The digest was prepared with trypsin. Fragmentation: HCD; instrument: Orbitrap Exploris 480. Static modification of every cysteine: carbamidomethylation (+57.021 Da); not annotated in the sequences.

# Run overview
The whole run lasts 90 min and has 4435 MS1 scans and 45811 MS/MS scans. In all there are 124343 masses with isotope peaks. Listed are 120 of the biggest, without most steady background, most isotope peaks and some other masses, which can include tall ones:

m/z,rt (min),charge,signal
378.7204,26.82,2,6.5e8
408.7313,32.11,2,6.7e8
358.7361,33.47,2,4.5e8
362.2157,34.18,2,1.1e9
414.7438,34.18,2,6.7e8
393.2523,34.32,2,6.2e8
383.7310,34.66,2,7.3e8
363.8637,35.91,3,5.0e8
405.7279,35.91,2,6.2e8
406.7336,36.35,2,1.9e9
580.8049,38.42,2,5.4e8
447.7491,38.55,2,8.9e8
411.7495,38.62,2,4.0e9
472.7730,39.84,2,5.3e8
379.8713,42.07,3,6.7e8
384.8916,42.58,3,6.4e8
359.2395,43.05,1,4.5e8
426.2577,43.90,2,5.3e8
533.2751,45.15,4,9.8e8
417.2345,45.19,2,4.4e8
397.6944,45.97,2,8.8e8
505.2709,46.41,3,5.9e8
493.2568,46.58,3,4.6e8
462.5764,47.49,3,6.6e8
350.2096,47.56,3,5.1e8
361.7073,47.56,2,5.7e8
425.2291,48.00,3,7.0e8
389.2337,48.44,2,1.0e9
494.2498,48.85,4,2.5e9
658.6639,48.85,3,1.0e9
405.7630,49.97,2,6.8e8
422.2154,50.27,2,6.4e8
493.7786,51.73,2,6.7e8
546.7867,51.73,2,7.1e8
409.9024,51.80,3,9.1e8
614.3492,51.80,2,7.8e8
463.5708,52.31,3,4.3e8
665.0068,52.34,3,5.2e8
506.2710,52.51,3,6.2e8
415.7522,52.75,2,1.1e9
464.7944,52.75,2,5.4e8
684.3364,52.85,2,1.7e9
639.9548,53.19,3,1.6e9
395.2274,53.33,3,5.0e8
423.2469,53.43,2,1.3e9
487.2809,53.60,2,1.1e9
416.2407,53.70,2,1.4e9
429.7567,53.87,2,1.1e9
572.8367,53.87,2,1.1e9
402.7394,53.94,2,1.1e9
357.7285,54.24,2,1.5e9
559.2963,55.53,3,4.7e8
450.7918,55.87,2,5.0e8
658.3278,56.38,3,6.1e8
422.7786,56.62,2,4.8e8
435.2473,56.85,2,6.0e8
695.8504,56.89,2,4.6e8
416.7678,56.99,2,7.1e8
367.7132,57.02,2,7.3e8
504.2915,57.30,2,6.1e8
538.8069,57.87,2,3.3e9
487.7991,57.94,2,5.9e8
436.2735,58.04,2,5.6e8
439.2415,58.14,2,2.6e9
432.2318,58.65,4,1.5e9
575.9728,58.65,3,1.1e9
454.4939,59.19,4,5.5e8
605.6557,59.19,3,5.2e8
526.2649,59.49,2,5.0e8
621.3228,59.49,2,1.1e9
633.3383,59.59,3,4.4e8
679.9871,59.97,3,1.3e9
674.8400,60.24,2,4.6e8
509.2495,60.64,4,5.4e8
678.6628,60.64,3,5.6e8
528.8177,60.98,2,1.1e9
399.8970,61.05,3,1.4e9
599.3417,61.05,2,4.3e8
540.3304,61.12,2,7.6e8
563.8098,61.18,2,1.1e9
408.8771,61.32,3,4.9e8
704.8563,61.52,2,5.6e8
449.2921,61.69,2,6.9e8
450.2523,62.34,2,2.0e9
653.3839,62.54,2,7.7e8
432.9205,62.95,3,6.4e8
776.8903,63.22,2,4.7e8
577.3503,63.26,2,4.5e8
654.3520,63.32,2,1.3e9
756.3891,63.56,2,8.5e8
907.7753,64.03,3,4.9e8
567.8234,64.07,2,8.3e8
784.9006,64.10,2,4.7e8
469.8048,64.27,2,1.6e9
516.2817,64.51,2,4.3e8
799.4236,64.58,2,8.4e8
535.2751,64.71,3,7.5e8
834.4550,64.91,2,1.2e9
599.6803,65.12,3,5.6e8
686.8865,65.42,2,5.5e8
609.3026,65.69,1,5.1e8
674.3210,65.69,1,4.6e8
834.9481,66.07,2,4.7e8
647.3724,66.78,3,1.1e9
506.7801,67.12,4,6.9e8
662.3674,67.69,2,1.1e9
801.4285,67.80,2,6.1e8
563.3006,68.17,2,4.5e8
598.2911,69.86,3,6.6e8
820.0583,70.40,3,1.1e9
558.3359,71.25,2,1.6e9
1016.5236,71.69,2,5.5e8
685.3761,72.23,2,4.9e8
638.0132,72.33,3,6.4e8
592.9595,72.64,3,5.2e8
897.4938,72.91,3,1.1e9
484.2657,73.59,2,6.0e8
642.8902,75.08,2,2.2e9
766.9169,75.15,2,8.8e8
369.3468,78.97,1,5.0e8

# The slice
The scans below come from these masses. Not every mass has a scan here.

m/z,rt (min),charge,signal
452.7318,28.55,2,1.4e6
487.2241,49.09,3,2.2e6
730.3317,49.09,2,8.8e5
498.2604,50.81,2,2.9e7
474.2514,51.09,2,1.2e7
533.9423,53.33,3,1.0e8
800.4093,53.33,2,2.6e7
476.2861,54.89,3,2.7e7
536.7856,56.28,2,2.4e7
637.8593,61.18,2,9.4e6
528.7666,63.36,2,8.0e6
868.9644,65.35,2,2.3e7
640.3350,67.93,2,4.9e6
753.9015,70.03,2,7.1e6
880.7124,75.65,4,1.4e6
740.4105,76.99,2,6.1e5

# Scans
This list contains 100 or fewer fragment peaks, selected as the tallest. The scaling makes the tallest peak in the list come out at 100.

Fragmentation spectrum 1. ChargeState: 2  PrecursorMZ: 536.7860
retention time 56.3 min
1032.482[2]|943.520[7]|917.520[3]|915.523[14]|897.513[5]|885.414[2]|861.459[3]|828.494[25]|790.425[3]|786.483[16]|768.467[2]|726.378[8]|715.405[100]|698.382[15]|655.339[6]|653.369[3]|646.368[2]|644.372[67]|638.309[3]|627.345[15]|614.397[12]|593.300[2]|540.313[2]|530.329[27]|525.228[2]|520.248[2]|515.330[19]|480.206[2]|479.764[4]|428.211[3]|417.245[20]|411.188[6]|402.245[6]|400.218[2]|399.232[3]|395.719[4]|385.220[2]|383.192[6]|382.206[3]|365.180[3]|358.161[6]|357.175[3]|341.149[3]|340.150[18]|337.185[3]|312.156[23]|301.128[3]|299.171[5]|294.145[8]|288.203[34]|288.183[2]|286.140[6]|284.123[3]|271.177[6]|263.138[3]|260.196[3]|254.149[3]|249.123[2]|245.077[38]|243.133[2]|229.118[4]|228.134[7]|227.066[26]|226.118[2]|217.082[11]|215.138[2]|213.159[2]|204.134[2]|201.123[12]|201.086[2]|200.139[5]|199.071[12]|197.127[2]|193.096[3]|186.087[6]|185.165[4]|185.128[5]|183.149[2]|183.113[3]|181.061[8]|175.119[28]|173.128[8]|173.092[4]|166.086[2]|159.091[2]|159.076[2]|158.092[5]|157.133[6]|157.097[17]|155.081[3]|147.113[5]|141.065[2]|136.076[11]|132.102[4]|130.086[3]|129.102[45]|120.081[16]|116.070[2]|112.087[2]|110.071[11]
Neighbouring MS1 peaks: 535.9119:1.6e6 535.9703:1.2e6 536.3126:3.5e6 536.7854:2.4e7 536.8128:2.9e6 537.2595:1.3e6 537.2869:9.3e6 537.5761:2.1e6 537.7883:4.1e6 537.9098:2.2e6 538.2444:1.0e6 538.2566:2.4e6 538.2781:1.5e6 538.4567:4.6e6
Leading candidate: EDIANLELR
Probability: 99%
Labelled peaks: 112.087 (R-17 immonium); 157.133 (IA-28 internal); 158.092 (y1-17); 175.119 (y1); 185.128 (IA internal); 186.087 (AN internal); 200.139 (NL-28 internal); 201.123 (DI-28 internal); 215.138 (LE-28 internal); 217.082 (a2); 227.066 (b2-18); 228.134 (NL internal); 229.118 (DI internal); 243.133 (LE internal); 245.077 (b2); 271.177 (y2-17); 288.203 (y2); 299.171 (IAN internal); 340.150 (b3-18); 357.175 (NLE internal); 358.161 (b3); 399.232 (y3-18); 400.218 (y3-17); 411.188 (b4-18); 417.245 (y3); 428.211 (ANLE internal); 525.228 (b5-18); 530.329 (y4); 627.345 (y5-17); 638.309 (b6-18); 644.372 (y5); 698.382 (y6-17); 715.405 (y6); 828.494 (y7); 943.520 (y8)

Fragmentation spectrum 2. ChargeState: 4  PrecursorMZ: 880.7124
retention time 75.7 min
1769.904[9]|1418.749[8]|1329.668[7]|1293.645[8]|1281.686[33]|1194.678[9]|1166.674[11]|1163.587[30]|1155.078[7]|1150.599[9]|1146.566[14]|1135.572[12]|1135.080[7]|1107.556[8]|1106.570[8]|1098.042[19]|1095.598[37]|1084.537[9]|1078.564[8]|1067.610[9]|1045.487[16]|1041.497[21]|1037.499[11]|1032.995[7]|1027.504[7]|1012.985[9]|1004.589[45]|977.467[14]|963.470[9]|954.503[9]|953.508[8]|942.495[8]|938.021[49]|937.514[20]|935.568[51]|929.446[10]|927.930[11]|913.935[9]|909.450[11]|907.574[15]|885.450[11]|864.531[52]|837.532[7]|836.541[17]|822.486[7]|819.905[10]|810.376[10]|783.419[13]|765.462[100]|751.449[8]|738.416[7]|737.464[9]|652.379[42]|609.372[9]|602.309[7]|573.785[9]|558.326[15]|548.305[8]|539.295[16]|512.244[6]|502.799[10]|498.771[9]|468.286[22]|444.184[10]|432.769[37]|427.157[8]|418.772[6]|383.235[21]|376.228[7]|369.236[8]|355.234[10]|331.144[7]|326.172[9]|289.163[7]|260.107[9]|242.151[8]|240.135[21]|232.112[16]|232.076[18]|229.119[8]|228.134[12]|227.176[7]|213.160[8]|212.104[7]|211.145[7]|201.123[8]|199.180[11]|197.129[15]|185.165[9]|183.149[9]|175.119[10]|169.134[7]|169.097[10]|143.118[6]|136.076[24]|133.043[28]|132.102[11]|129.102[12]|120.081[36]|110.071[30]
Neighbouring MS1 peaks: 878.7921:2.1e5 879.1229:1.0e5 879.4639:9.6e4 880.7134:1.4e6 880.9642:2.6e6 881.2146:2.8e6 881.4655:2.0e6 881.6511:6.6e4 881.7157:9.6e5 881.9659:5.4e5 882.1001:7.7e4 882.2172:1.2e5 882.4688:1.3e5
Leading candidate: GRLPDLLVACVGGGSNAIGFFHPFLADEHVQLI
Probability: 99%
Labelled peaks: 110.071 (H immonium); 120.081 (F immonium); 132.102 (y1); 133.043 (C(cam) immonium); 183.149 (LP-28 internal); 185.165 (LV-28 internal); 201.123 (DL-28 internal); 211.145 (LP internal); 213.160 (LV internal); 227.176 (y2-18); 228.134 (VQ internal); 229.119 (DL internal); 232.076 (AC internal); 232.112 (CV-28 internal); 242.151 (QL internal); 260.107 (CV internal); 326.172 (LPD internal); 331.144 (VAC internal); 355.234 (y3-18); 383.235 (b7^2); 432.769 (b8^2); 468.286 (b9^2); 539.295 (b5); 548.305 (b10^2); 609.372 (y5); 652.379 (b6); 737.464 (a7); 738.416 (y6); 765.462 (b7); 836.541 (a8); 864.531 (b8); 885.450 (y15^2); 907.574 (a9); 935.568 (b9); 1067.610 (a10); 1078.564 (b10-17); 1095.598 (b10); 1098.042 (y20-17^2); 1106.570 (y20^2); 1135.080 (y21^2); 1135.572 (y21^2 isotope); 1155.078 (y22-17^2); 1163.587 (y22^2); 1166.674 (a11); 1194.678 (b11); 1281.686 (y11); 1418.749 (y12); 1769.904 (y15)

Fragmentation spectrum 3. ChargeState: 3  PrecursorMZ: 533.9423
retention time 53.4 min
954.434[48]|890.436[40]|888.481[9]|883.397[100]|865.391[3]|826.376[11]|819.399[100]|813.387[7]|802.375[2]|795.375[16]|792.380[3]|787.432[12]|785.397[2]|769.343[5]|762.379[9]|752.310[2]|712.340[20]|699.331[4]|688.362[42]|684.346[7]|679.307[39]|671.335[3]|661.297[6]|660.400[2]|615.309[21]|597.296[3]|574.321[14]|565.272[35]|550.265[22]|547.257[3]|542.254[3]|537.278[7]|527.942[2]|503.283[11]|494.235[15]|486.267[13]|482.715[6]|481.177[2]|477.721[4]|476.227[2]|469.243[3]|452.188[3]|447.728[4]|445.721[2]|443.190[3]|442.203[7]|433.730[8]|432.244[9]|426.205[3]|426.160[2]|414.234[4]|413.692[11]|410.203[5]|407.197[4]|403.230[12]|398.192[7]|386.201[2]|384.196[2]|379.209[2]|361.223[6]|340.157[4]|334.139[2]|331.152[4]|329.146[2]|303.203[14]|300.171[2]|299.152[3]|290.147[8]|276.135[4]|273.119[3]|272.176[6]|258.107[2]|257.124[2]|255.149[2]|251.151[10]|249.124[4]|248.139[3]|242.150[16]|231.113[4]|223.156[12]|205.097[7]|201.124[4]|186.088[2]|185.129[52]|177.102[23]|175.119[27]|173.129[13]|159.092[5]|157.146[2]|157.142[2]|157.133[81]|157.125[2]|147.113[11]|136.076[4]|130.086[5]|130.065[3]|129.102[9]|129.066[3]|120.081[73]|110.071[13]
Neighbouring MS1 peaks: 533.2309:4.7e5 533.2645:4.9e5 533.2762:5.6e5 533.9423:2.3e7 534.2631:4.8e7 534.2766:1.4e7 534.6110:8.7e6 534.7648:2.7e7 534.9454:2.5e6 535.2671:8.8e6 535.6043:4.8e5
Leading candidate: HIGADAFTVNAAEGVK
Probability: 99%
Labelled peaks: 110.071 (H immonium); 120.081 (F immonium); 129.102 (y1-18); 130.086 (y1-17); 147.113 (y1); 223.156 (a2); 251.151 (b2); 257.124 (NAA internal); 258.107 (ADA internal); 303.203 (y3); 329.146 (AAEG internal); 334.139 (DAF internal); 379.209 (b4); 386.201 (TVNA internal); 398.192 (b8-18^2); 407.197 (b8^2); 414.234 (y4-18); 432.244 (y4); 447.728 (b9-18^2); 476.227 (b5-18); 494.235 (b5); 503.283 (y5); 527.942 (p-18^3); 537.278 (a6); 547.257 (b6-18); 565.272 (b6); 574.321 (y6); 671.335 (y7-17); 684.346 (a7); 688.362 (y7); 712.340 (b7); 785.397 (a8); 787.432 (y8); 795.375 (b8-18); 813.387 (b8); 888.481 (y9)
Another precursor seems to contribute: LAGFEM[+15.9949]IDR (2+), giving 175.119 (y1); 185.129 (b2); 242.150 (b3); 290.147 (y2); 403.230 (y3); 550.265 (y4); 679.307 (y5); 826.376 (y6); 883.397 (y7); 954.434 (y8)

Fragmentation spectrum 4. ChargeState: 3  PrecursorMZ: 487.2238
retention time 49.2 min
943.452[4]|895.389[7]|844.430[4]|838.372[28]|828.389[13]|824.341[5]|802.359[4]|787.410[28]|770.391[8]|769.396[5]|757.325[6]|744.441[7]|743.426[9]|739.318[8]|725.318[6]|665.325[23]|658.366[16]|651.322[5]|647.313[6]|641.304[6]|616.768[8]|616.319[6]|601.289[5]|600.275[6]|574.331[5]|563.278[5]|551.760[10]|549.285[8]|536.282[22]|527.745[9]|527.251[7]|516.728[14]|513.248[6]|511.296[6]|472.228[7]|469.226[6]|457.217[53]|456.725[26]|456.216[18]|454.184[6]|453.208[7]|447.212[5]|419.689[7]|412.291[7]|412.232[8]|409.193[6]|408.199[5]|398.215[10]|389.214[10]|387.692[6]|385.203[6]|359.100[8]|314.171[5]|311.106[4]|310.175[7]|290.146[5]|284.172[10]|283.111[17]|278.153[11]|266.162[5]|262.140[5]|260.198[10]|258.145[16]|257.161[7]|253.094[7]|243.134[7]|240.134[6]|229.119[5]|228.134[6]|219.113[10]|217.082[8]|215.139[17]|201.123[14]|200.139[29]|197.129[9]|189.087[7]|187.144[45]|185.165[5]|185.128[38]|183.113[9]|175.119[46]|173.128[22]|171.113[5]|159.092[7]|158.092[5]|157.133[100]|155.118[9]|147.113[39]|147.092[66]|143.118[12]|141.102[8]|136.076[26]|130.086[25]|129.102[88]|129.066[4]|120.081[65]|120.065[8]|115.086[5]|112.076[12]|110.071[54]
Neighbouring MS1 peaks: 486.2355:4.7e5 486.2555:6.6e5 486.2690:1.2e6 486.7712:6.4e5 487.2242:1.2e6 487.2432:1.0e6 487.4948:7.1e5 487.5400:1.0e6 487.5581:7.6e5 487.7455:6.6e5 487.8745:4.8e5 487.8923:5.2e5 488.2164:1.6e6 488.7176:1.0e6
Leading candidate: NIAEHDEELMMK
Probability: 90%
Labelled peaks: 110.071 (H immonium); 129.102 (y1-18); 130.086 (y1-17); 147.113 (y1); 200.139 (a2); 228.134 (b2); 278.153 (y2); 409.193 (y3); 516.728 (y8^2); 616.768 (y10^2); 651.322 (y5); 895.389 (y7)

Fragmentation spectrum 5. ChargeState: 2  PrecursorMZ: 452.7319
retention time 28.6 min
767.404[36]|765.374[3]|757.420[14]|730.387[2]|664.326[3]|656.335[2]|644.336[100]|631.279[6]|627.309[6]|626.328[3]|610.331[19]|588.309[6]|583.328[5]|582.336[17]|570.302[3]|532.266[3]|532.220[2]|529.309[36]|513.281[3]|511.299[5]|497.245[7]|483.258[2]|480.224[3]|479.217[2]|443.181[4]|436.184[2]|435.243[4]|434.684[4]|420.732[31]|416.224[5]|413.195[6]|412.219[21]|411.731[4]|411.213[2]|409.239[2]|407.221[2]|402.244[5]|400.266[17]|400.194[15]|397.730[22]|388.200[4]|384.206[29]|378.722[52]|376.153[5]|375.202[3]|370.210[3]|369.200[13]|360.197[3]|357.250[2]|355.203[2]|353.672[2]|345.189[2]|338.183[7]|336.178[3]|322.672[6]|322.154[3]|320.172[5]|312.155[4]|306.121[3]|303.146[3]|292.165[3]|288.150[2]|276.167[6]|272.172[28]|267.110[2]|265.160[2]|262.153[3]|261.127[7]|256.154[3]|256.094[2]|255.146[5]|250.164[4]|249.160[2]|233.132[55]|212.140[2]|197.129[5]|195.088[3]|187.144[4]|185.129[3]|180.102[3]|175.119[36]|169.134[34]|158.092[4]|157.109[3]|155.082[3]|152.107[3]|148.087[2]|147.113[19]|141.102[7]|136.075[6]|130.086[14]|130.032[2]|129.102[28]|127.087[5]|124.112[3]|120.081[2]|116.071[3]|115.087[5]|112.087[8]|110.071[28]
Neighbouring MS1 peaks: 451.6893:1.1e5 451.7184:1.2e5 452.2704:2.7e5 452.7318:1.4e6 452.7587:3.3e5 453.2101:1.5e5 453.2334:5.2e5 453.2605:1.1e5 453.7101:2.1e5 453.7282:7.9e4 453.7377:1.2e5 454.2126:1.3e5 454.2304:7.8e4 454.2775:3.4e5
Leading candidate: M[+15.9949]IDEKPR
Probability: 99%
Labelled peaks: 112.087 (R-17 immonium); 157.109 (y1-18); 158.092 (y1-17); 175.119 (y1); 197.129 (b2-64); 233.132 (a2); 255.146 (y2-17); 256.154 (y4-18^2); 261.127 (b2); 265.160 (y4^2); 272.172 (y2); 312.155 (b3-64); 322.672 (y5^2); 370.210 (y6-18^2); 376.153 (b3); 400.266 (y3); 420.732 (p-64^2); 511.299 (y4-18); 529.309 (y4); 626.328 (y5-18); 627.309 (y5-17); 644.336 (y5); 757.420 (y6)

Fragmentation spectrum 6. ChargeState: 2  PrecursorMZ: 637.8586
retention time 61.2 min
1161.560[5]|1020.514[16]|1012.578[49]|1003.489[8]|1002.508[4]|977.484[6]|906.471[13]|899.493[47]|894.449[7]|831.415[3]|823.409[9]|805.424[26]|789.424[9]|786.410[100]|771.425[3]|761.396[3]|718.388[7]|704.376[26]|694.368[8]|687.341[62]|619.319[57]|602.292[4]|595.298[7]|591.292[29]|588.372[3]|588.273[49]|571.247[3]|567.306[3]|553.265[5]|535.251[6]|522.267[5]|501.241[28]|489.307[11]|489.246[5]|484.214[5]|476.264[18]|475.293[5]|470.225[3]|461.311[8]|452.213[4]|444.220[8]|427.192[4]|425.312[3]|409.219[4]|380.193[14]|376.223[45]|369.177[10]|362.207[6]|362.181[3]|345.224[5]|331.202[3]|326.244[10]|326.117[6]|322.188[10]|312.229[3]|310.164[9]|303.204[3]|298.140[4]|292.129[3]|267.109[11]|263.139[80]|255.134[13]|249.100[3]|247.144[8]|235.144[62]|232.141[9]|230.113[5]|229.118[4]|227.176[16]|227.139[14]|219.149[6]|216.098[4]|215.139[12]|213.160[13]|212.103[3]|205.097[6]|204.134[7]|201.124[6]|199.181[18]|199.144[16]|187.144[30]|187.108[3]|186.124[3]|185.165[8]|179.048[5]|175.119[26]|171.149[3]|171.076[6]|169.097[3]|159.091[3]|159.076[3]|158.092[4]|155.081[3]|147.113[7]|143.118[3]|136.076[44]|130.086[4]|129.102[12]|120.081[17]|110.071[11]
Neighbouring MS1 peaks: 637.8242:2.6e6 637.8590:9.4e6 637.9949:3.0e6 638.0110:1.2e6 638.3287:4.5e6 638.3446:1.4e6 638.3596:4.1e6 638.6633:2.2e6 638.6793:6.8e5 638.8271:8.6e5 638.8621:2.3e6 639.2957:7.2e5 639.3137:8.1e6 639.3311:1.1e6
Leading candidate: YVLIVVSGPGDR
Probability: 99%
Labelled peaks: 136.076 (Y immonium); 155.081 (GP internal); 158.092 (y1-17); 169.097 (VS-18 internal); 171.149 (VV-28 internal); 175.119 (y1); 185.165 (VL-28 internal); 187.108 (VS internal); 199.144 (VV internal); 199.181 (LI-28 internal); 212.103 (GPG internal); 213.160 (VL internal); 227.176 (LI internal); 235.144 (a2); 263.139 (b2); 312.229 (IVV internal); 326.244 (VLI internal); 376.223 (b3); 425.312 (VLIV internal); 427.192 (y4-17); 444.220 (y4); 461.311 (a4); 484.214 (y5-17); 489.307 (b4); 501.241 (y5); 571.247 (y6-17); 588.273 (y6); 588.372 (b5); 687.341 (y7); 786.410 (y8); 899.493 (y9); 1012.578 (y10)
Another precursor seems to contribute: GTIHWVEATQAVPAEFR (3+), giving 159.076 (b2); 322.188 (y2); 409.219 (b4); 522.267 (y4); 595.298 (b5); 619.319 (y5); 694.368 (b6); 718.388 (y6); 789.424 (y7); 823.409 (b7); 894.449 (b8)

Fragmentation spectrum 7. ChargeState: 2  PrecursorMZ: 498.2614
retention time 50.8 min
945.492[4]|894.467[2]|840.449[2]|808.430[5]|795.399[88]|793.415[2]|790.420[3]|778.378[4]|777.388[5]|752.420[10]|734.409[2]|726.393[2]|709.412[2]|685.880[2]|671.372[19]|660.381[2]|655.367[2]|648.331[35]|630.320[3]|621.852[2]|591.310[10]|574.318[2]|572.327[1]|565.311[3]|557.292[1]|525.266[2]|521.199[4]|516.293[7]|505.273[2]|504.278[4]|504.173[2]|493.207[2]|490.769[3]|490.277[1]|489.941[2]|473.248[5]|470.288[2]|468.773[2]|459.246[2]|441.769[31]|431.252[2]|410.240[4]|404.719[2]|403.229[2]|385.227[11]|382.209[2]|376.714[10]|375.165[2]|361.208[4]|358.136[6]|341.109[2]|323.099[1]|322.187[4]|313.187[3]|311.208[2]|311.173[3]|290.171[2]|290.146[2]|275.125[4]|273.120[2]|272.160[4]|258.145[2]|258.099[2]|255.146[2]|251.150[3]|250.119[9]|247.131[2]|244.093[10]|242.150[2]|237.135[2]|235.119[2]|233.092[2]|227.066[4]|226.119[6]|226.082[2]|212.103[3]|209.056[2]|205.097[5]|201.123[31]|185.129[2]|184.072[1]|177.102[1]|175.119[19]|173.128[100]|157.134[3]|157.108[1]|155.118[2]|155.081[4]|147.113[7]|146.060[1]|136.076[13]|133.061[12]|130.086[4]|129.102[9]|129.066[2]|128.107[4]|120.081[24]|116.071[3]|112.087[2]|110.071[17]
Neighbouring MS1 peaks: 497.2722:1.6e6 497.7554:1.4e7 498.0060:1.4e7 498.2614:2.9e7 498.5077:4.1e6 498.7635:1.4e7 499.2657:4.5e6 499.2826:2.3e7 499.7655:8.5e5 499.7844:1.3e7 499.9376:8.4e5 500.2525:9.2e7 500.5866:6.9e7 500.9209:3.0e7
Leading candidate: TVFGSTLDR
Probability: 99%
Labelled peaks: 112.087 (R-17 immonium); 120.081 (F immonium); 157.108 (y1-18); 173.128 (a2); 175.119 (y1); 177.102 (FG-28 internal); 201.123 (b2); 205.097 (FG internal); 273.120 (y2-17); 290.146 (y2); 403.229 (y3); 504.278 (y4); 591.310 (y5); 630.320 (y6-18); 648.331 (y6); 777.388 (y7-18); 778.378 (y7-17); 795.399 (y7); 894.467 (y8)

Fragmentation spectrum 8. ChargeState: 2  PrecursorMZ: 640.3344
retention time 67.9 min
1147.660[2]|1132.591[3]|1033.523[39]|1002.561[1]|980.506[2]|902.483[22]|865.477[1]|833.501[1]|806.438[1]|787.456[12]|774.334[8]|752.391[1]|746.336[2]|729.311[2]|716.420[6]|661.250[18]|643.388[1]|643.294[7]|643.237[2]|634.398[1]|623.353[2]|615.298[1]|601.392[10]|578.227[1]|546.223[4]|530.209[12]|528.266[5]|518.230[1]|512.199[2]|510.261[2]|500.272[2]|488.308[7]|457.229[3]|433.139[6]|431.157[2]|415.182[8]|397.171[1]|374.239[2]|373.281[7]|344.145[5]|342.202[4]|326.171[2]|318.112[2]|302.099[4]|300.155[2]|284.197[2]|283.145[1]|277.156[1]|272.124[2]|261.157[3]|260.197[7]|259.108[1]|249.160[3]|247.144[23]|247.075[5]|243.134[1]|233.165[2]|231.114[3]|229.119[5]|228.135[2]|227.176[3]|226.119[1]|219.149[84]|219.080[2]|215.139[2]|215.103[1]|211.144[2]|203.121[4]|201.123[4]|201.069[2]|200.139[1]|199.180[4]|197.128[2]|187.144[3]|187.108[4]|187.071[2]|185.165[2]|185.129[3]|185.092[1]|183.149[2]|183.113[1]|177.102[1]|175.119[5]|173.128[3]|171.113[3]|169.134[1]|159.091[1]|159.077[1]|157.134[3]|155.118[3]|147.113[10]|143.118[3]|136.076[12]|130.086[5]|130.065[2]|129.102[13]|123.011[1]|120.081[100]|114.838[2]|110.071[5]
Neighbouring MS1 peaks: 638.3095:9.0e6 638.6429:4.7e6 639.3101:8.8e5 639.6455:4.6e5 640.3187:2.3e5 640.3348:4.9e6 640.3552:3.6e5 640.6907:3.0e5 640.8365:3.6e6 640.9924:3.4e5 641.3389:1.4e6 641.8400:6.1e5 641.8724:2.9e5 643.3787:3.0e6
Leading candidate: FVMDADLDIIK
Probability: 99%
Labelled peaks: 120.081 (F immonium); 129.102 (y1-18); 130.086 (y1-17); 147.113 (y1); 159.077 (DA-28 internal); 187.071 (DA internal); 199.180 (II-28 internal); 201.123 (DL-28 internal); 219.080 (MD-28 internal); 219.149 (a2); 227.176 (II internal); 229.119 (DL internal); 247.075 (MD internal); 247.144 (b2); 260.197 (y2); 300.155 (ADL internal); 302.099 (DAD internal); 318.112 (MDA internal); 342.202 (LDI internal); 344.145 (DLD internal); 373.281 (y3); 415.182 (DADL internal); 433.139 (MDAD internal); 457.229 (DLDI internal); 488.308 (y4); 601.392 (y5); 716.420 (y6); 787.456 (y7); 902.483 (y8); 1033.523 (y9); 1132.591 (y10)

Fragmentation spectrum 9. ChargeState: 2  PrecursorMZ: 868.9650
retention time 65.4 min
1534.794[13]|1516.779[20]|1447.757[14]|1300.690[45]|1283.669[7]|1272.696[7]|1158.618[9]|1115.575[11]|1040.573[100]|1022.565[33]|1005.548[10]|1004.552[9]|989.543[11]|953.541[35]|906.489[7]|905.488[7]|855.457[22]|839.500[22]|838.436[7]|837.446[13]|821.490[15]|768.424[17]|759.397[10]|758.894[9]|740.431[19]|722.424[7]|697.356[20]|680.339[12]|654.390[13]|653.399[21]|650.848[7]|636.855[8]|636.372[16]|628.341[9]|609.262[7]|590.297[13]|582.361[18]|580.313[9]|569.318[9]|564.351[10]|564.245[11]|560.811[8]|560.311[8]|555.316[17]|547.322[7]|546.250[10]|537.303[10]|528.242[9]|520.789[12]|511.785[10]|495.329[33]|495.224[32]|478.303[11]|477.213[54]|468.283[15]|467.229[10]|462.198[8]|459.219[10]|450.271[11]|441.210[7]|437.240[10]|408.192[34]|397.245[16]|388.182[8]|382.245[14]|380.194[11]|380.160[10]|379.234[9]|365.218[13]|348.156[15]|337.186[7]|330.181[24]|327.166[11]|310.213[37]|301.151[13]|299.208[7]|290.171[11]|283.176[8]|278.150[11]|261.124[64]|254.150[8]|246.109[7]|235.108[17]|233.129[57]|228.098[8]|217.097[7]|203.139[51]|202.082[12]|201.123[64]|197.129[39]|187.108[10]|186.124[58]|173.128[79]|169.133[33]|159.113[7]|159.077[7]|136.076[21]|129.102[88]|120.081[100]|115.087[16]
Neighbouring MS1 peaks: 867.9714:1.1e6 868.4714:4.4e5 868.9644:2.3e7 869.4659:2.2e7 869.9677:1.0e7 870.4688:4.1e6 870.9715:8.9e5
Leading candidate: GKPVLSASVNSPYFSIA
Probability: 99%
Labelled peaks: 120.081 (F immonium); 136.076 (Y immonium); 159.077 (SA internal); 159.113 (SV-28 internal); 169.133 (PV-28 internal); 173.128 (LS-28 internal); 186.124 (b2); 187.108 (SV internal); 197.129 (PV internal); 201.123 (LS internal); 202.082 (NS internal); 203.139 (y2); 217.097 (FS-18 internal); 228.098 (SAS-18 internal); 233.129 (PY-28 internal); 235.108 (FS internal); 246.109 (SAS internal); 261.124 (PY internal); 283.176 (b3); 290.171 (y3); 301.151 (SVN internal); 310.213 (PVL internal); 348.156 (SPY internal); 365.218 (b4-17); 382.245 (b4); 388.182 (SVNS internal); 397.245 (PVLS internal); 408.192 (PYF internal); 437.240 (y4); 462.198 (NSPY internal); 468.283 (PVLSA internal); 478.303 (b5-17); 495.224 (SPYF internal); 495.329 (b5); 511.785 (b11-18^2); 520.789 (b11^2); 555.316 (PVLSAS internal); 560.311 (b12-18^2); 560.811 (b12-18^2 isotope); 564.351 (b6-18); 569.318 (b12^2); 582.361 (b6); 636.372 (b7-17); 650.848 (b13^2); 653.399 (b7); 697.356 (y6); 722.424 (b8-18); 740.431 (b8); 758.894 (b15-18^2); 759.397 (b15-18^2 isotope); 821.490 (b9-18); 839.500 (b9); 953.541 (b10); 1022.565 (b11-18); 1040.573 (b11); 1272.696 (a13); 1283.669 (b13-17); 1300.690 (b13); 1447.757 (b14); 1516.779 (b15-18); 1534.794 (b15)

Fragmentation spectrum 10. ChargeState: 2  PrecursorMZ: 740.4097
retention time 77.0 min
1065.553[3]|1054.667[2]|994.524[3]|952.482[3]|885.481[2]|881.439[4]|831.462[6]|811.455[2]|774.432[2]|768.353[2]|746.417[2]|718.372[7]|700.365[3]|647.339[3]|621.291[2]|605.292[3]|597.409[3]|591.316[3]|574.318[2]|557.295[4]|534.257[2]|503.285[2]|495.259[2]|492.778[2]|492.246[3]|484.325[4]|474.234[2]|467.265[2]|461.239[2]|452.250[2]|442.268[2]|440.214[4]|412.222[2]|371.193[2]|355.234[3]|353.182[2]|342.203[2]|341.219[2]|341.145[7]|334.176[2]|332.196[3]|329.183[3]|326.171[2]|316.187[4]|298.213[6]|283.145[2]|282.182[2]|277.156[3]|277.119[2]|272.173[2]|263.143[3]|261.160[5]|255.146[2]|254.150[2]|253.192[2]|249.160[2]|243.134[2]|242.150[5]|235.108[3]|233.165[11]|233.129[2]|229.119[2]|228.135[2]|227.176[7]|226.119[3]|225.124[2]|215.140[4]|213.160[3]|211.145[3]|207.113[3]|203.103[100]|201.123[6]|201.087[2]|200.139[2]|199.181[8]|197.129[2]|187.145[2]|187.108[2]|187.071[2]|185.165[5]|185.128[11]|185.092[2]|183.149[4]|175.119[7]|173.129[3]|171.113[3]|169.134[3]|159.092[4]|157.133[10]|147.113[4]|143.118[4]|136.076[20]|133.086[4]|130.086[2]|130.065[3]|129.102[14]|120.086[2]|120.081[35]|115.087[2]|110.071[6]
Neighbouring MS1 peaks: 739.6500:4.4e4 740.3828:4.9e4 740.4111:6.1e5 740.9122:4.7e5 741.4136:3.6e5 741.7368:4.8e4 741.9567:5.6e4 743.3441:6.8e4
Leading candidate: AILFESGIYAVIPS
Probability: 99%
Labelled peaks: 120.081 (F immonium); 136.076 (Y immonium); 143.118 (GI-28 internal); 157.133 (a2); 171.113 (GI internal); 183.149 (IP-28 internal); 185.092 (y2-18); 185.128 (b2); 185.165 (VI-28 internal); 199.181 (IL-28 internal); 203.103 (y2); 207.113 (YA-28 internal); 211.145 (IP internal); 213.160 (VI internal); 227.176 (IL internal); 233.165 (LF-28 internal); 235.108 (YA internal); 249.160 (IY-28 internal); 261.160 (LF internal); 277.119 (FE internal); 277.156 (IY internal); 298.213 (b3); 316.187 (y3); 334.176 (GIY internal); 503.285 (ILFE internal); 574.318 (b5); 700.365 (b7-18); 718.372 (b7); 831.462 (b8); 994.524 (b9); 1065.553 (b10)

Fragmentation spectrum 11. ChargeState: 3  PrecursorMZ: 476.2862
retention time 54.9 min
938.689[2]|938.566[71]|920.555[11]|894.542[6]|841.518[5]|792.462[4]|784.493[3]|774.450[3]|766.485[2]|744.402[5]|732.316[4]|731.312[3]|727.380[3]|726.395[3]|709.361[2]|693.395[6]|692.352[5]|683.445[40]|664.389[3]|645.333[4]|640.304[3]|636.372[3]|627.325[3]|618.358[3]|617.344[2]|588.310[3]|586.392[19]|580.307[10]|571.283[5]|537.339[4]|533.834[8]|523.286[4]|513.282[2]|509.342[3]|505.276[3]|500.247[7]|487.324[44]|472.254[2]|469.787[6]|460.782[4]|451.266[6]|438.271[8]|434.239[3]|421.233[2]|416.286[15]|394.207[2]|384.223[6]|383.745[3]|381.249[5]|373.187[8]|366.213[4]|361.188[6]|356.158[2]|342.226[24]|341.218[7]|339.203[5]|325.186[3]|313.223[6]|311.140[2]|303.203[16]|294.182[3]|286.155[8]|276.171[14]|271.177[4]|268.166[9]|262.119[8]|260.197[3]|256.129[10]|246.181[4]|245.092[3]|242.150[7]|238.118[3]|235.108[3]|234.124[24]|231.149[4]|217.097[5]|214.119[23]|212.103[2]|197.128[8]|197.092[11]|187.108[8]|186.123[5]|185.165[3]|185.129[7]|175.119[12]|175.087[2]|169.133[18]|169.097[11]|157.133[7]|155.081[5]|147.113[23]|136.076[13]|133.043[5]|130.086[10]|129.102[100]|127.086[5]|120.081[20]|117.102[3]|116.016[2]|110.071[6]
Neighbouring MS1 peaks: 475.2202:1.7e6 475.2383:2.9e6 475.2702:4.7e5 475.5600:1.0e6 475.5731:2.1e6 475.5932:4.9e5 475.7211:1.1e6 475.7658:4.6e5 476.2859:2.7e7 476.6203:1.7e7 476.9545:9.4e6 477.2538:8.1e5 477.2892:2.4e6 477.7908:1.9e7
Leading candidate: VNFKPGTPVALGVK
Probability: 99%
Labelled peaks: 120.081 (F immonium); 127.086 (PG-28 internal); 129.102 (y1-18); 130.086 (y1-17); 147.113 (y1); 155.081 (PG internal); 157.133 (AL-28 internal); 169.133 (PV-28 internal); 185.129 (AL internal); 186.123 (a2); 197.092 (b2-17); 197.128 (PV internal); 214.119 (b2); 234.124 (NF-28 internal); 238.118 (PGT-18 internal); 242.150 (ALG internal); 246.181 (y2); 256.129 (PGT internal); 262.119 (NF internal); 268.166 (PVA internal); 276.171 (FK internal); 303.203 (y3); 341.218 (VALG internal); 342.226 (y7^2); 361.188 (b3); 381.249 (PVAL internal); 383.745 (y8-18^2); 384.223 (KPGT internal); 416.286 (y4); 421.233 (b8^2); 438.271 (PVALG internal); 460.782 (y10-18^2); 469.787 (y10^2); 472.254 (b4-17); 487.324 (y5); 523.286 (PGTPVA internal); 533.834 (y11^2); 537.339 (PVALGV internal); 586.392 (y6); 664.389 (y13^2); 683.445 (y7); 726.395 (b7-18); 727.380 (b7-17); 744.402 (b7); 766.485 (y8-18); 784.493 (y8); 841.518 (y9); 920.555 (y10-18); 938.566 (y10)

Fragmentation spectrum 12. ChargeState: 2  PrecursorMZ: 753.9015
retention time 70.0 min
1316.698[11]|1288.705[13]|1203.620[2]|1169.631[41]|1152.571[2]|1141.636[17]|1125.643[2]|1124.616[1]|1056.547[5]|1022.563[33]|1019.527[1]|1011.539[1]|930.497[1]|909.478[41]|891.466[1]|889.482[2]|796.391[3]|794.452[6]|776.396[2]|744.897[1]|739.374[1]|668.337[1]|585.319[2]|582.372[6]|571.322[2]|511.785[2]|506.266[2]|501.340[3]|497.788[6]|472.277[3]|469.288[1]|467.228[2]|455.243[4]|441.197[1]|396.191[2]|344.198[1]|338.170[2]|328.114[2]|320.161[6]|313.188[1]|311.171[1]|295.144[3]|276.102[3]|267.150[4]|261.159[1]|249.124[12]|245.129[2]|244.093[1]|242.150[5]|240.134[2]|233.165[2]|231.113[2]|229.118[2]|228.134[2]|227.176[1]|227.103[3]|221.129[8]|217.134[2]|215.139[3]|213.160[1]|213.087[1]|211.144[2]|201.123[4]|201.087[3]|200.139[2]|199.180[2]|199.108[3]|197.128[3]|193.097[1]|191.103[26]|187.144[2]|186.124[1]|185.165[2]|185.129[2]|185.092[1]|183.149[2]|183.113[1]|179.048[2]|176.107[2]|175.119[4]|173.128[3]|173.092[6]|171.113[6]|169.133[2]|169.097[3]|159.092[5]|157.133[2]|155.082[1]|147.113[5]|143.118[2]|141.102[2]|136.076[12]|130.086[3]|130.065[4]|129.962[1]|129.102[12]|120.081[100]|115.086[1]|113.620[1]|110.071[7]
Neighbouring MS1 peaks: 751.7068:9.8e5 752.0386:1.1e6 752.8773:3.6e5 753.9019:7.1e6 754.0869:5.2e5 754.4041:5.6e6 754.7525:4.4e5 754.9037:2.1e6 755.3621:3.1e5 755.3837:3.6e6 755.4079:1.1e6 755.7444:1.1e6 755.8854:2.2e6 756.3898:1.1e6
Leading candidate: IGALARPDDIFFTA
Probability: 99%
Labelled peaks: 120.081 (F immonium); 143.118 (a2); 157.133 (AL-28 internal); 171.113 (b2); 173.092 (y2-18); 185.092 (PD-28 internal); 185.129 (AL internal); 191.103 (y2); 201.123 (DI-28 internal); 213.087 (PD internal); 221.129 (FT-28 internal); 229.118 (DI internal); 231.113 (FT-18 internal); 233.165 (IF-28 internal); 242.150 (b3); 249.124 (FT internal); 261.159 (IF internal); 267.150 (FF-28 internal); 295.144 (FF internal); 313.188 (GALA internal); 320.161 (y3-18); 328.114 (PDD internal); 338.170 (y3); 396.191 (FFT internal); 441.197 (PDDI internal); 455.243 (b9^2); 467.228 (y4-18); 511.785 (b10^2); 582.372 (b6); 585.319 (b11^2); 744.897 (p-18^2); 794.452 (b8); 891.466 (b9-18); 909.478 (b9); 1022.563 (b10); 1141.636 (a11); 1152.571 (y10); 1169.631 (b11); 1288.705 (a12); 1316.698 (b12)

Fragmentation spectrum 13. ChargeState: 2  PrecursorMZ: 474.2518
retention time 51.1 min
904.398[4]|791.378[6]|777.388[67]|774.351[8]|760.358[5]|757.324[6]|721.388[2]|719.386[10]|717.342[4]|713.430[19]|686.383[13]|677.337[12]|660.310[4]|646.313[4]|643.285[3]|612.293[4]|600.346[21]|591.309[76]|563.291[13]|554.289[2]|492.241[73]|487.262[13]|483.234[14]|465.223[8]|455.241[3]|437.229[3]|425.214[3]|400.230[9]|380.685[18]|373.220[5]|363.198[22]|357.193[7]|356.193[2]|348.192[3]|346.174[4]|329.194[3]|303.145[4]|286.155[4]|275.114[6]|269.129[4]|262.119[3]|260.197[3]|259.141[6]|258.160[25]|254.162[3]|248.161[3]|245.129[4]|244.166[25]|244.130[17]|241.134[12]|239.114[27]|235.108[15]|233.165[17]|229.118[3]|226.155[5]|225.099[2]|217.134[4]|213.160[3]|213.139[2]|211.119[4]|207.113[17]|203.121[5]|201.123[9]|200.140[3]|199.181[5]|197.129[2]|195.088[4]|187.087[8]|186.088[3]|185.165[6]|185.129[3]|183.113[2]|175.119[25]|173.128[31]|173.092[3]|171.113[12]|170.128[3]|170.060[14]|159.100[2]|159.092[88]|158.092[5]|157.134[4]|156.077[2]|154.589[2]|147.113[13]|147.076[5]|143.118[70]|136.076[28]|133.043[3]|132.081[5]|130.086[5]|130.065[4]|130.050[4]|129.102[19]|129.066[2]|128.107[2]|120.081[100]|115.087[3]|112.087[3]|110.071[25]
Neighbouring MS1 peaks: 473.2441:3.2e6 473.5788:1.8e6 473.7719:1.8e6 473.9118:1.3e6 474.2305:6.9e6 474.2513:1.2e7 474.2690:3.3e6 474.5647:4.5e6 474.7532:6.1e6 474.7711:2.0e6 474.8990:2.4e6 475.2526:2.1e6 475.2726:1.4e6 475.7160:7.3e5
Leading candidate: GIWVESTR
Probability: 98%
Labelled peaks: 112.087 (R-17 immonium); 143.118 (a2); 158.092 (y1-17); 159.092 (W immonium); 171.113 (b2); 175.119 (y1); 201.123 (VE-28 internal); 229.118 (VE internal); 258.160 (WV-28 internal); 259.141 (y2-17); 286.155 (WV internal); 329.194 (a3); 346.174 (y3-17); 357.193 (b3); 363.198 (y3); 380.685 (y6-17^2); 437.229 (y7-17^2); 492.241 (y4); 591.309 (y5); 760.358 (y6-17); 777.388 (y6)

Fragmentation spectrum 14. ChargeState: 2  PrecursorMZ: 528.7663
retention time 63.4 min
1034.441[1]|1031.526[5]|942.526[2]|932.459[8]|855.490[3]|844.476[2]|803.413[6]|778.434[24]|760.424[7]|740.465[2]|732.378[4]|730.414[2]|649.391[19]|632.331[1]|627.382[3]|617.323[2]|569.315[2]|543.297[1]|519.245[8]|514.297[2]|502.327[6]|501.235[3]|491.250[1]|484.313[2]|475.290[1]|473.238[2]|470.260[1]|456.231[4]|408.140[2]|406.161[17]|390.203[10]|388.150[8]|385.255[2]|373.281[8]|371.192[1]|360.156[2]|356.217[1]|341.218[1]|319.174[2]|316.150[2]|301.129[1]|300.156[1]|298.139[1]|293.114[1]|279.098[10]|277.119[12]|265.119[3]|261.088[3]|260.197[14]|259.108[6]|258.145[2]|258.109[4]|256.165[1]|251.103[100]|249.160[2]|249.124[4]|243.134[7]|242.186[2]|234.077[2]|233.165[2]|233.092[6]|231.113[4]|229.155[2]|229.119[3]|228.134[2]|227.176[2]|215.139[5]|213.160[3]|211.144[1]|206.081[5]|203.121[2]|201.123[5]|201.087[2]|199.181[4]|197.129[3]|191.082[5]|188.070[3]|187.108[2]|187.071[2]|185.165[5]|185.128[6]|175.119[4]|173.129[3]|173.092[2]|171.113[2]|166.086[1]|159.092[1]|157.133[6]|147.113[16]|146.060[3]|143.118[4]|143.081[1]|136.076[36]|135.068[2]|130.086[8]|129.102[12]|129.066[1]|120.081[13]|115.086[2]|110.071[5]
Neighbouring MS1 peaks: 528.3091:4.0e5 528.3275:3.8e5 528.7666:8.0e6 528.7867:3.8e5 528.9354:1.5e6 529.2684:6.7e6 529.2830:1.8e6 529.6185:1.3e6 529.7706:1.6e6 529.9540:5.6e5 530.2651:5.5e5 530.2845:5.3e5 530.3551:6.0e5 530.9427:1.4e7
Leading candidate: DYEFELIK
Probability: 99%
Labelled peaks: 120.081 (F immonium); 129.102 (y1-18); 130.086 (y1-17); 136.076 (Y immonium); 147.113 (y1); 199.181 (LI-28 internal); 215.139 (EL-28 internal); 227.176 (LI internal); 242.186 (y2-18); 243.134 (EL internal); 249.124 (EF-28 internal); 251.103 (a2); 259.108 (EF-18 internal); 260.197 (y2); 261.088 (b2-18); 265.119 (YE-28 internal); 277.119 (EF internal); 279.098 (b2); 293.114 (YE internal); 356.217 (ELI internal); 373.281 (y3); 388.150 (EFE-18 internal); 390.203 (FEL internal); 406.161 (EFE internal); 408.140 (b3); 484.313 (y4-18); 502.327 (y4); 519.245 (EFEL internal); 649.391 (y5); 760.424 (y6-18); 778.434 (y6)
Another precursor seems to contribute: IAAEGLVEAYIHSGR (3+), giving 175.119 (y1); 185.128 (b2); 256.165 (b3); 319.174 (y3); 456.231 (y4); 569.315 (y5); 732.378 (y6); 803.413 (y7); 932.459 (y8); 1031.526 (y9)

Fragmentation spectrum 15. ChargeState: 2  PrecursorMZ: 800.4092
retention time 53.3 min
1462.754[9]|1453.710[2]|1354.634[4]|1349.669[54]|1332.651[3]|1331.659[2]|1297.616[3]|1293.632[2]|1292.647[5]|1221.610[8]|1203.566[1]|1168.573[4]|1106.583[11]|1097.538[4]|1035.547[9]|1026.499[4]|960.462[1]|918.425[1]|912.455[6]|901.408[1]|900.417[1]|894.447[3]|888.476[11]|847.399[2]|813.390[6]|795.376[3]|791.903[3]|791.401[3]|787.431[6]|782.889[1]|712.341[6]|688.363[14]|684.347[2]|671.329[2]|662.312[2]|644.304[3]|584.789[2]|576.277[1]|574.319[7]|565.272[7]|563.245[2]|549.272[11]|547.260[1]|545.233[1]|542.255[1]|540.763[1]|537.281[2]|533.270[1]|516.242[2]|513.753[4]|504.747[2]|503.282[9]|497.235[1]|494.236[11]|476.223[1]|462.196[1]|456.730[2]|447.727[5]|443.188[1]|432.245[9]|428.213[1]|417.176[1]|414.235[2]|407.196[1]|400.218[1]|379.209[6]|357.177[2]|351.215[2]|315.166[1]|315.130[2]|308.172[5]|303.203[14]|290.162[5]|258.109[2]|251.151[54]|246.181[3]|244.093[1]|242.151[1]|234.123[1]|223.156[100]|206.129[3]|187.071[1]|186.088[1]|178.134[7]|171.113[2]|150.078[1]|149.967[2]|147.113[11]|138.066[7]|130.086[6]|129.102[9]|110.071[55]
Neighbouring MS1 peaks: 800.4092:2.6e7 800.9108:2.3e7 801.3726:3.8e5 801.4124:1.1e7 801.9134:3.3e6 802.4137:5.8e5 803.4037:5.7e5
The same neutral mass as scan 3, at another charge and at about the same time. The peaks in common include that scan's y1, y3, y4, y5, y6, y7, y8 and y9.
Leading candidate: HIGADAFTVNAAEGVK
Probability: 99%
Labelled peaks: 110.071 (H immonium); 129.102 (y1-18); 130.086 (y1-17); 147.113 (y1); 171.113 (IG internal); 186.088 (NA internal); 187.071 (AD internal); 223.156 (a2); 242.151 (IGA internal); 244.093 (GAD internal); 246.181 (y2); 251.151 (b2); 258.109 (ADA internal); 290.162 (b3-18); 303.203 (y3); 308.172 (b3); 315.130 (GADA internal); 315.166 (TVN internal); 351.215 (a4); 357.177 (IGAD internal); 379.209 (b4); 407.196 (b8^2); 414.235 (y4-18); 432.245 (y4); 447.727 (b9-18^2); 456.730 (b9^2); 476.223 (b5-18); 494.236 (b5); 503.282 (y5); 504.747 (b10-18^2); 513.753 (b10^2); 537.281 (a6); 540.763 (b11-17^2); 547.260 (b6-18); 549.272 (b11^2); 565.272 (b6); 574.319 (y6); 576.277 (b12-17^2); 584.789 (b12^2); 671.329 (y7-17); 684.347 (a7); 688.363 (y7); 712.341 (b7); 787.431 (y8); 791.401 (p-18^2); 791.903 (p-17^2); 795.376 (b8-18); 813.390 (b8); 888.476 (y9); 894.447 (b9-18); 912.455 (b9); 1026.499 (b10); 1035.547 (y10); 1097.538 (b11); 1106.583 (y11); 1168.573 (b12); 1221.610 (y12); 1292.647 (y13); 1297.616 (b13); 1331.659 (y14-18); 1332.651 (y14-17); 1349.669 (y14); 1354.634 (b14); 1453.710 (b15); 1462.754 (y15)

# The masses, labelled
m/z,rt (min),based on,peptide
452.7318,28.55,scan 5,M[+15.9949]IDEKPR
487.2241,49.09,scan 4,NIAEHDEELMMK
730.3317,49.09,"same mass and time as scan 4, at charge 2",NIAEHDEELMMK
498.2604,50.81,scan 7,TVFGSTLDR
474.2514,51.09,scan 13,GIWVESTR
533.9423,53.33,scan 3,HIGADAFTVNAAEGVK
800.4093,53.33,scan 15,HIGADAFTVNAAEGVK
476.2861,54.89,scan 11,VNFKPGTPVALGVK
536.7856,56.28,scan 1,EDIANLELR
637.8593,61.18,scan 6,YVLIVVSGPGDR
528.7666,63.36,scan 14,DYEFELIK
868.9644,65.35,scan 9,GKPVLSASVNSPYFSIA
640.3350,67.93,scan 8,FVMDADLDIIK
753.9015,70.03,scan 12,IGALARPDDIFFTA
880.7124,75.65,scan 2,GRLPDLLVACVGGGSNAIGFFHPFLADEHVQLI
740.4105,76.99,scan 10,AILFESGIYAVIPS